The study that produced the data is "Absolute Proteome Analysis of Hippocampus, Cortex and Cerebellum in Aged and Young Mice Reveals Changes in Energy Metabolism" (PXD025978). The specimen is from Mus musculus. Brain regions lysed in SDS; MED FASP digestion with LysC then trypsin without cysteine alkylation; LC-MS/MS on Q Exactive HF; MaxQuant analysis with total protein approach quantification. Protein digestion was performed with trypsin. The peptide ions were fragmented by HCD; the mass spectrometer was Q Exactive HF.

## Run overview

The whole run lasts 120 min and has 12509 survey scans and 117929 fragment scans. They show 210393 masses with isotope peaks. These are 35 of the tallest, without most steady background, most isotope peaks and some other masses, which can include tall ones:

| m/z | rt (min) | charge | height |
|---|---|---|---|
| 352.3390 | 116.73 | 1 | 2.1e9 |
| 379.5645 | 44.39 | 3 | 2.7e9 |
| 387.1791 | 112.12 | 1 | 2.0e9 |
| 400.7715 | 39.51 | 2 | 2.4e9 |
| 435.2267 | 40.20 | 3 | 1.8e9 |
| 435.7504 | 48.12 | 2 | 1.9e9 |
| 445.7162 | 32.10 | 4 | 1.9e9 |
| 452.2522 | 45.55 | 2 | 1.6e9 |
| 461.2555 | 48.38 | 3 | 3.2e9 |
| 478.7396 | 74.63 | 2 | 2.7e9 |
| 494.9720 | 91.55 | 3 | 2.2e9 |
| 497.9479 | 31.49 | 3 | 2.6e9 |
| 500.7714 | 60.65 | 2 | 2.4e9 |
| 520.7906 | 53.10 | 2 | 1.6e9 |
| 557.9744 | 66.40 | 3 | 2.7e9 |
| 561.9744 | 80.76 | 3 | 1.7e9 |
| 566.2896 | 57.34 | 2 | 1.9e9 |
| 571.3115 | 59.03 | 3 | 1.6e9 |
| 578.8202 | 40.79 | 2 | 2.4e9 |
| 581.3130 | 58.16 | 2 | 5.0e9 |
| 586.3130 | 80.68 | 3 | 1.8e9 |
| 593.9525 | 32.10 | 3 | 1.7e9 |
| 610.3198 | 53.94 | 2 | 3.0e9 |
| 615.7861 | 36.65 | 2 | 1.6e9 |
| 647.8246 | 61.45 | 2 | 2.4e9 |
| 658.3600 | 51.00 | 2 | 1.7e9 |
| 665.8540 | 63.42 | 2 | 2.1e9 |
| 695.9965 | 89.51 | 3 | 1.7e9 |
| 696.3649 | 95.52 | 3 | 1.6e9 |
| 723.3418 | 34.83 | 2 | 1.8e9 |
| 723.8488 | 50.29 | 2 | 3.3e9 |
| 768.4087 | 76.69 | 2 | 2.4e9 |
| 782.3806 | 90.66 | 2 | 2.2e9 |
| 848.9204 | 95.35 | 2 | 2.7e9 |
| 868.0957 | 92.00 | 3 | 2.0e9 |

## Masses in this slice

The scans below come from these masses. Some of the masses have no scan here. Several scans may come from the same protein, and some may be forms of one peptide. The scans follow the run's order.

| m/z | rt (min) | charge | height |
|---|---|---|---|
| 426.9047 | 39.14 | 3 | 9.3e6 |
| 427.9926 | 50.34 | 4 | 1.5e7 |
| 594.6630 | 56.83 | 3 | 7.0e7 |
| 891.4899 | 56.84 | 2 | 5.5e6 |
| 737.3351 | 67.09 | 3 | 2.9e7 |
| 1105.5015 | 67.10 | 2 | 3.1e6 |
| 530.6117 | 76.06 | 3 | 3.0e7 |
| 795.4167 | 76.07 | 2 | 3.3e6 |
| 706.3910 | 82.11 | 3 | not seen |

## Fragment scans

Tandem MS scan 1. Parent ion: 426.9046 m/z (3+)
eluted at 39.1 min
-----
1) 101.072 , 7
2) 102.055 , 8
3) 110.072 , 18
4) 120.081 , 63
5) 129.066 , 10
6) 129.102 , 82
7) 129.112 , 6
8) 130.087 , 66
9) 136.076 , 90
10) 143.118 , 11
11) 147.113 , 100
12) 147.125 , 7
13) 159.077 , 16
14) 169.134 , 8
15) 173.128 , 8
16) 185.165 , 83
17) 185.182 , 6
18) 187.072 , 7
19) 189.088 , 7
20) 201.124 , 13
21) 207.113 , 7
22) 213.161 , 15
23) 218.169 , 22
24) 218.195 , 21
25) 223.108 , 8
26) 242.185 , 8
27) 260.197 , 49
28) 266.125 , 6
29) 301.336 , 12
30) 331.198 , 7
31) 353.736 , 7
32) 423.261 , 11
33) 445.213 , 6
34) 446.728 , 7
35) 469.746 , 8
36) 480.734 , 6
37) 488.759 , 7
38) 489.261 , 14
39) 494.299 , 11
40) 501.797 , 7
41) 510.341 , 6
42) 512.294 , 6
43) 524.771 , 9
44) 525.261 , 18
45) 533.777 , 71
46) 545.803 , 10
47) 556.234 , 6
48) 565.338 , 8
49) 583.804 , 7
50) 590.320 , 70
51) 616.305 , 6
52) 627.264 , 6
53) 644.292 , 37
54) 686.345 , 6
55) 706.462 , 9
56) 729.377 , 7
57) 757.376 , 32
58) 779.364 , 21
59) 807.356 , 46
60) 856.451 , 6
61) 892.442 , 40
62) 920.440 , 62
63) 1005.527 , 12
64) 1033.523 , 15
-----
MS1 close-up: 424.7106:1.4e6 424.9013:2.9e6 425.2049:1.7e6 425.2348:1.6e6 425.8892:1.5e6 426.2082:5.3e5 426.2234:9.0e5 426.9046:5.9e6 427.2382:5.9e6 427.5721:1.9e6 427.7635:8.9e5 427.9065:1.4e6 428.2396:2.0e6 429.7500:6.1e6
Annotated peaks:
mz,ion
101.072,Imm-Q
129.102,y1-H2O
129.112,Imm-R
130.087,y1-NH3
136.076,Imm-Y
147.113,y1
185.165,a2
213.161,b2
242.185,y2-H2O
260.197,y2
423.261,y3
469.746,y8²⁺
494.299,y4
512.294,int. LQRN
525.261,y9-NH3²⁺
533.777,y9²⁺
565.338,y5
590.320,y10²⁺
856.451,b8
Possible identities:
1) VLQRNCAAYLK (about even, 50%)
2) VIQRNCAAYLK (about even, 50%)
I/L variants: identical fragment masses.
From: Myosin-10 (Myh10, Q61879) (or a close relative)

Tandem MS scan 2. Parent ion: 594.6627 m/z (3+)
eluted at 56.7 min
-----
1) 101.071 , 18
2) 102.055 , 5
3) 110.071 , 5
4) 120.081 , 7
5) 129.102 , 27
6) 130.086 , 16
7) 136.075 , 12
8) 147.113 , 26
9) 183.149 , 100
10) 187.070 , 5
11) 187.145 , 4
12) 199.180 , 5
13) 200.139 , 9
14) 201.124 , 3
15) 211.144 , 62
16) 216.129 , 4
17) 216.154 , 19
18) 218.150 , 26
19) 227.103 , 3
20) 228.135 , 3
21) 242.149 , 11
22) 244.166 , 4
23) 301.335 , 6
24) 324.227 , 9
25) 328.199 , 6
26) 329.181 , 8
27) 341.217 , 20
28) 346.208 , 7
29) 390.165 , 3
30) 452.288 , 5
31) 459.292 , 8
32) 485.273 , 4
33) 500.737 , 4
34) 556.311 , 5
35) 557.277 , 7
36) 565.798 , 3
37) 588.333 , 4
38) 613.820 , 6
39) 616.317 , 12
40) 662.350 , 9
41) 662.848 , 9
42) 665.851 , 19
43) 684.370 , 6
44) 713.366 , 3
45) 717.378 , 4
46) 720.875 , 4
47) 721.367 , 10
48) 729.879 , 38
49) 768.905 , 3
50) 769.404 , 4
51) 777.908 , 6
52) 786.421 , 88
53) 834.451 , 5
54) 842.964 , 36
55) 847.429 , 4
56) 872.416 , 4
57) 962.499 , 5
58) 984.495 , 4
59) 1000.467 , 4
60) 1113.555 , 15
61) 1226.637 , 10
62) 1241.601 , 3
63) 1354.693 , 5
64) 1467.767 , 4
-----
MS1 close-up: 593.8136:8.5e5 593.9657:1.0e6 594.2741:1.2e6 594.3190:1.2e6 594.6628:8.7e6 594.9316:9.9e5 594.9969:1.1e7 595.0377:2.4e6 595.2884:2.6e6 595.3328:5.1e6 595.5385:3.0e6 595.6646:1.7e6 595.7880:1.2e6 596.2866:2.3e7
Annotated peaks:
mz,ion
101.071,Imm-Q
102.055,Imm-E
129.102,y1-H2O
130.086,y1-NH3
147.113,y1
183.149,a2
200.139,y2-H2O
201.124,y2-NH3
211.144,b2
218.150,y2
228.135,int. QV
242.149,int. LQ
324.227,b3
328.199,y3-H2O
329.181,y3-NH3
341.217,int. LQV
346.208,y3
452.288,b4
459.292,y4
557.277,y9-NH3²⁺
565.798,y9²⁺
588.333,y5
616.317,y10²⁺
662.350,b11²⁺
662.848,b11²⁺ iso1
665.851,y11²⁺
717.378,y6
720.875,y12-H2O²⁺
721.367,y12-NH3²⁺
729.879,y12²⁺
777.908,y13-NH3²⁺
786.421,y13²⁺
834.451,y14-NH3²⁺
842.964,y14²⁺
1113.555,y9-NH3
Possible identities:
1) PLLQVTRQEEELQAK (almost certain, 99%)
From: Myosin-10 (Myh10, Q61879)

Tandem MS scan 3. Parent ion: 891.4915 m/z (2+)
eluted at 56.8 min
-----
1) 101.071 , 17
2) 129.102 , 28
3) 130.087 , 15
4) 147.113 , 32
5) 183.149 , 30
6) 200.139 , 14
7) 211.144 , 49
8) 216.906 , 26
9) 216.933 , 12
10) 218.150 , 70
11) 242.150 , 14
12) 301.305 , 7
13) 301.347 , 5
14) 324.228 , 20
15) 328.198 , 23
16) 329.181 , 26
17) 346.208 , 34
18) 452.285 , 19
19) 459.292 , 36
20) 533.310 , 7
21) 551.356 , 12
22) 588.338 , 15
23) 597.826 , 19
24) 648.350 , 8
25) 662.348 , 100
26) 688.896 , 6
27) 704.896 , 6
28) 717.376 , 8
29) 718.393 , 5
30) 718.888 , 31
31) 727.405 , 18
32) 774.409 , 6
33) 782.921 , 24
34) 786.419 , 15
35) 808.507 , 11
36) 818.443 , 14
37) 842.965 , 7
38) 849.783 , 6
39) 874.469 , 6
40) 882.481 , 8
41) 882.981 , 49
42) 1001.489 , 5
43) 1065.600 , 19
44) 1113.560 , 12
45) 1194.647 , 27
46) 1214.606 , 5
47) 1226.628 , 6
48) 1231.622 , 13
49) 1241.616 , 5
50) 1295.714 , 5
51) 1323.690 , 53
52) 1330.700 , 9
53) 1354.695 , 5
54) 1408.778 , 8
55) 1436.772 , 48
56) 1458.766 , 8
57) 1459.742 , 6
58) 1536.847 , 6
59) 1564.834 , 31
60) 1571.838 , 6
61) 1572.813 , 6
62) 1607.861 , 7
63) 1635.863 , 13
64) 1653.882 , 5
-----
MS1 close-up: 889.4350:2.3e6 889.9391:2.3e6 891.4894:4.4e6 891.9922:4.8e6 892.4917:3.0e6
Same neutral mass as scan 2, in a different charge state and at about the same time. The peaks in common include scan 2's y1, y2, y3, y4, y5, y6, y13²⁺ and y14²⁺.
Annotated peaks:
mz,ion
101.071,Imm-Q
129.102,y1-H2O
130.087,y1-NH3
147.113,y1
183.149,a2
200.139,y2-H2O
211.144,b2
218.150,y2
242.150,int. LQ
324.228,b3
328.198,y3-H2O
329.181,y3-NH3
346.208,y3
452.285,b4
459.292,y4
533.310,b9²⁺
551.356,b5
588.338,y5
597.826,b10²⁺
662.348,b11²⁺
717.376,y6
718.888,b12²⁺
774.409,b13-NH3²⁺
782.921,b13²⁺
786.419,y13²⁺
808.507,b7
818.443,b14²⁺
842.965,y14²⁺
882.481,precursor-H2O²⁺
882.981,precursor-NH3²⁺
1065.600,b9
1113.560,y9-NH3
1194.647,b10
1214.606,y10-NH3
1231.622,y10
1323.690,b11
1330.700,y11
1408.778,a12
1436.772,b12
1458.766,y12
1536.847,a13
1564.834,b13
1571.838,y13
1635.863,b14
Possible identities:
1) PLLQVTRQEEELQAK (almost certain, 99%)
From: Myosin-10 (Myh10, Q61879)

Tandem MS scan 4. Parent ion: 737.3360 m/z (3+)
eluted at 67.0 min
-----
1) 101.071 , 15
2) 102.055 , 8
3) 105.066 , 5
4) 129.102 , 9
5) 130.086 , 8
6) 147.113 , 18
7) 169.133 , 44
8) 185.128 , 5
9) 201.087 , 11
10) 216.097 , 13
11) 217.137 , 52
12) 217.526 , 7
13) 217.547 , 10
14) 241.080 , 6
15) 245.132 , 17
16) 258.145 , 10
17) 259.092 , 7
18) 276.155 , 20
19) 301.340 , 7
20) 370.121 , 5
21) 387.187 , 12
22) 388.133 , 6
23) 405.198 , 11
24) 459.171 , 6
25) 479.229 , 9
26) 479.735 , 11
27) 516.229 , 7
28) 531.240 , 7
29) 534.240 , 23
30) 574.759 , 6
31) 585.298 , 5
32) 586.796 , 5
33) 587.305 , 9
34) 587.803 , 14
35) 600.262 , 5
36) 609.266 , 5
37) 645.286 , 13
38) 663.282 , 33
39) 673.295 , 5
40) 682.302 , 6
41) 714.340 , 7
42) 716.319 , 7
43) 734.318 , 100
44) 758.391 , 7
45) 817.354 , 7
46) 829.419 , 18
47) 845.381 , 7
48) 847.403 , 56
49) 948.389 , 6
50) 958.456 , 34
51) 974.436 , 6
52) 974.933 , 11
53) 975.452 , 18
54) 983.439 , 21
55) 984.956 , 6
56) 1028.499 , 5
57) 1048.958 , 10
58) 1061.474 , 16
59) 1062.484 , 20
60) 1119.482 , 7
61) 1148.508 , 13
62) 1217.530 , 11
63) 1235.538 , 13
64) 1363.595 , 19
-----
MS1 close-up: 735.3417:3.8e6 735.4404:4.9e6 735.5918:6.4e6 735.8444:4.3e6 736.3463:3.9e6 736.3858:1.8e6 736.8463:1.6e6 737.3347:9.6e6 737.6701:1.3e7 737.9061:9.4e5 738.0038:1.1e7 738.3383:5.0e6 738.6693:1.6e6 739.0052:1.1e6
Annotated peaks:
mz,ion
101.071,Imm-Q
102.055,Imm-E
129.102,y1-H2O
130.086,y1-NH3
147.113,y1
185.128,int. IA
201.087,int. AE
216.097,int. SQ
217.137,a2
241.080,int. EE-H2O
245.132,b2
258.145,y2-H2O
259.092,int. EE
276.155,y2
370.121,int. EEE-H2O
387.187,y3-H2O
388.133,int. EEE
405.198,y3
459.171,int. AEEE
479.229,y8-H2O²⁺
479.735,b8²⁺
516.229,y4-H2O
531.240,b9²⁺
534.240,y4
574.759,b10²⁺
609.266,b11-H2O²⁺
663.282,y5
673.295,b12-H2O²⁺
682.302,b12²⁺
734.318,y6
758.391,b6
829.419,b7
847.403,y7
958.456,b8
974.436,y17-H2O²⁺
974.933,y17-NH3²⁺
983.439,y17²⁺
1048.958,y18²⁺
1061.474,b9
1062.484,y9
1148.508,b10
1217.530,b11-H2O
1235.538,b11
1363.595,b12
Possible identities:
1) LMEDRIAECSSQLAEEEEK (almost certain, 99%)
From: Myosin-10 (Myh10, Q61879)

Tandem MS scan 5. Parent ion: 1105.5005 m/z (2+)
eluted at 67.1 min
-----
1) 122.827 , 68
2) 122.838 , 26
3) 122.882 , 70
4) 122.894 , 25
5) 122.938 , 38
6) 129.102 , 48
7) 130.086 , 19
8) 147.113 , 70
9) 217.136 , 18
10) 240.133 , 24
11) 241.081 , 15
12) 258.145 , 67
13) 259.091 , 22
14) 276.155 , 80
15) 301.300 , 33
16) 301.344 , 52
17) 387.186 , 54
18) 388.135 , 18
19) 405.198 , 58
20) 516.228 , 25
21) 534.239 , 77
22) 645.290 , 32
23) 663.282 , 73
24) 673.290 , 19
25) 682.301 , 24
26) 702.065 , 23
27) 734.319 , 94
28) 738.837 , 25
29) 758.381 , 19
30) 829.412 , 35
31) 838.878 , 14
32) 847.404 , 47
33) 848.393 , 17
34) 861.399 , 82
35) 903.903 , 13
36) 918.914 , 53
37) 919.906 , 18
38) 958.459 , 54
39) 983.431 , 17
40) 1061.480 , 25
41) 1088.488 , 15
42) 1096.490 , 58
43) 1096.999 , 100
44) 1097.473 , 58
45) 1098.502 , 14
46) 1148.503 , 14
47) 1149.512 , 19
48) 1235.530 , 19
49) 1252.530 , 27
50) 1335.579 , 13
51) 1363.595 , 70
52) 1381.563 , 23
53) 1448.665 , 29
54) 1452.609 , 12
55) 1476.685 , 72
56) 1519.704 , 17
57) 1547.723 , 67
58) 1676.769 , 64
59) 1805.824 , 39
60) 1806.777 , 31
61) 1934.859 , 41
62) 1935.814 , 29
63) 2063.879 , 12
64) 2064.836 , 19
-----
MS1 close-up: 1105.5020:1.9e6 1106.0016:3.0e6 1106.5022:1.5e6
The same neutral mass as scan 4, in a different charge state and at about the same time. The peaks in common include scan 4's y1, y2, y3, y4, y5, y6, y7 and y17²⁺.
Annotated peaks:
mz,ion
129.102,y1-H2O
130.086,y1-NH3
147.113,y1
217.136,a2
241.081,int. EE-H2O
258.145,y2-H2O
259.091,int. EE
276.155,y2
387.186,y3-H2O
388.135,int. EEE
405.198,y3
516.228,y4-H2O
534.239,y4
645.290,b5
663.282,y5
673.290,b12-H2O²⁺
682.301,b12²⁺
734.319,y6
738.837,b13²⁺
758.381,b6
829.412,b7
838.878,b15²⁺
847.404,y7
861.399,y15²⁺
918.914,y16²⁺
958.459,b8
983.431,y17²⁺
1061.480,b9
1096.490,precursor-H2O²⁺
1096.999,precursor-NH3²⁺
1148.503,b10
1149.512,y10
1235.530,b11
1252.530,y11
1363.595,b12
1381.563,y12
1452.609,y13
1476.685,b13
1547.723,b14
1676.769,b15
1805.824,b16
1934.859,b17
2063.879,b18
Possible identities:
1) LMEDRIAECSSQLAEEEEK (almost certain, 99%)
From: Myosin-10 (Myh10, Q61879)

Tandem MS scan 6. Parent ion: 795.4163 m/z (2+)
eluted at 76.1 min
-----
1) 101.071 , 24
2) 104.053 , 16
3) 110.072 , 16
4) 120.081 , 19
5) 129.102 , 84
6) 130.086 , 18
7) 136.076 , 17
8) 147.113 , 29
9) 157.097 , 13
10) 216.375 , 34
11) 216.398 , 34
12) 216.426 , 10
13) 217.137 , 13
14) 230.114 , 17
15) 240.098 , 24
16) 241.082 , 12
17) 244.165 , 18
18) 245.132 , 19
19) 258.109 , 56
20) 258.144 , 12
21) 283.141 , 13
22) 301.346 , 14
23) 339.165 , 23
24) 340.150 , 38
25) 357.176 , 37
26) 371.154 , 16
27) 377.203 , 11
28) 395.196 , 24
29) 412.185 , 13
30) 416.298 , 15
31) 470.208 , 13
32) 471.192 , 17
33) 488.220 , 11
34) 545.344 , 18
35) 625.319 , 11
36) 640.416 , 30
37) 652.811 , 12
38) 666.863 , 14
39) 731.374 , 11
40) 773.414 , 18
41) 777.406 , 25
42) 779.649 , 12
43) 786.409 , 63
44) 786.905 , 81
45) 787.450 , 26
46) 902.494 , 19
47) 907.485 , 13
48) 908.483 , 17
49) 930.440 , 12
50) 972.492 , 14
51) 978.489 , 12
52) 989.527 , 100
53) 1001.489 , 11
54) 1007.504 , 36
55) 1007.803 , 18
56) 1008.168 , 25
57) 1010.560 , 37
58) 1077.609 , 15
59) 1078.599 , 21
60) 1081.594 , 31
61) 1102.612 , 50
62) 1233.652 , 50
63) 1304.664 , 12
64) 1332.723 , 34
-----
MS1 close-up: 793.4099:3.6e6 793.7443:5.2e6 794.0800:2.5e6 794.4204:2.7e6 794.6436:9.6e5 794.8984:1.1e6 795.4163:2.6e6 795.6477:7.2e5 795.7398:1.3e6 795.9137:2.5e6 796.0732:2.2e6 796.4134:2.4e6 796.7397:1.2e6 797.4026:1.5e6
Annotated peaks:
mz,ion
101.071,a1
104.053,Imm-M
129.102,y1-H2O
130.086,y1-NH3
147.113,y1
217.137,int. MI-CO
230.114,a2
240.098,b2-H2O
241.082,b2-NH3
245.132,int. MI
258.109,b2
339.165,b3-H2O
340.150,b3-NH3
357.176,b3
416.298,y3
470.208,b4-H2O
471.192,b4-NH3
488.220,b4
545.344,y4
666.863,y11²⁺
786.409,precursor-H2O²⁺
786.905,precursor-NH3²⁺
902.494,y7
972.492,y8-NH3
989.527,y8
1102.612,y9
1233.652,y10
1332.723,y11
Possible identities:
1) QEVMISDLEERLK (almost certain, 99%)
From: Myosin-10 (Myh10, Q61879)

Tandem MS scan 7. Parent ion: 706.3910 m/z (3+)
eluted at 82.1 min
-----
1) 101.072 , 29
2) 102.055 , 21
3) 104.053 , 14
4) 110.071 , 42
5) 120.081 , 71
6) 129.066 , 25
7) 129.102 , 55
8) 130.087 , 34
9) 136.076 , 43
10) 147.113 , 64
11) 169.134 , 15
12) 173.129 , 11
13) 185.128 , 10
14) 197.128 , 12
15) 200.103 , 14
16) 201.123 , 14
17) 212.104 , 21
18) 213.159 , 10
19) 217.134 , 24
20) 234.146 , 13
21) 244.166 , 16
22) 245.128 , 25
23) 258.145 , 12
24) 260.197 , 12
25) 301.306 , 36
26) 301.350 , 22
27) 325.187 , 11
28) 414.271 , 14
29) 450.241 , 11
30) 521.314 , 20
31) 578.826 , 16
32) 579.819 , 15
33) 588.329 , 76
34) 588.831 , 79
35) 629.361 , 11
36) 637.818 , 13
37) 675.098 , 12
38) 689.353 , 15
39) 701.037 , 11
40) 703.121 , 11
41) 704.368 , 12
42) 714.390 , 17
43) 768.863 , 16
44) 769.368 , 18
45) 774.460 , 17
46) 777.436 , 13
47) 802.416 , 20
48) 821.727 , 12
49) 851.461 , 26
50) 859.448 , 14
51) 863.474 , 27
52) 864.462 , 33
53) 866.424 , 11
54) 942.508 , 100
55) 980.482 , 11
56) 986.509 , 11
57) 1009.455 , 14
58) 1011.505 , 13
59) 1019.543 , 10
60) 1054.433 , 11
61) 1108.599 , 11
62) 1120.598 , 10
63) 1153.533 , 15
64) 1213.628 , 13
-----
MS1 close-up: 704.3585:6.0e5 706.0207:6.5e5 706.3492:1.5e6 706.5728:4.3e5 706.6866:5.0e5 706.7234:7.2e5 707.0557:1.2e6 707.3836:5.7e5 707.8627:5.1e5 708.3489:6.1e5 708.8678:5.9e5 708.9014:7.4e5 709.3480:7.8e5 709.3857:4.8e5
Annotated peaks:
mz,ion
101.072,Imm-Q
102.055,Imm-E
104.053,Imm-M
129.102,y1-H2O
130.087,y1-NH3
136.076,Imm-Y
147.113,y1
201.123,b3²⁺
217.134,a2
234.146,y2
245.128,b2
258.145,y5-NH3²⁺
325.187,int. PNL
579.819,y10-NH3²⁺
588.329,y10²⁺
588.831,y10²⁺ iso1
714.390,b6
851.461,y7
942.508,b8
Possible identities:
1) MIRALELDPNLYRIGQSK (highly likely, 90%)
From: Myosin-10 (Myh10, Q61879)
Probably co-isolated: GAALDVHESEPFSFSQGPLK, charge 3, m/z 706.02; its peaks: b2 129.066, b3 200.103, y2 260.197, y4 414.271, y6 629.361, b10 1009.455

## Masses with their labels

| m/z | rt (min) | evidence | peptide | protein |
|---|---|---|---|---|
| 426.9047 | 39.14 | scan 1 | VLQRNCAAYLK (I or L uncertain) | Myh10 (or a close relative) |
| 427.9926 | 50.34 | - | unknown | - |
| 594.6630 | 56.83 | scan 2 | PLLQVTRQEEELQAK | Myh10 |
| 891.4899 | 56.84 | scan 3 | PLLQVTRQEEELQAK | Myh10 |
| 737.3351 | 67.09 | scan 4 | LMEDRIAECSSQLAEEEEK | Myh10 |
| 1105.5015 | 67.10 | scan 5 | LMEDRIAECSSQLAEEEEK | Myh10 |
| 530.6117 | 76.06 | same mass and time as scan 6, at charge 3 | QEVMISDLEERLK | Myh10 |
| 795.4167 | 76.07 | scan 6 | QEVMISDLEERLK | Myh10 |
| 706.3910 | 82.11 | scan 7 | MIRALELDPNLYRIGQSK | Myh10 |

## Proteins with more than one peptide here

- Scans 1, 2, 3, 4, 5, 6 and 7: 5 peptides of Myosin-10 (Myh10, Q61879). These scans cover residues 750-767, 818-828, 843-857, 1003-1021 and 1032-1044 of its 1976 residues. 1 of the peptides could also come from a close relative.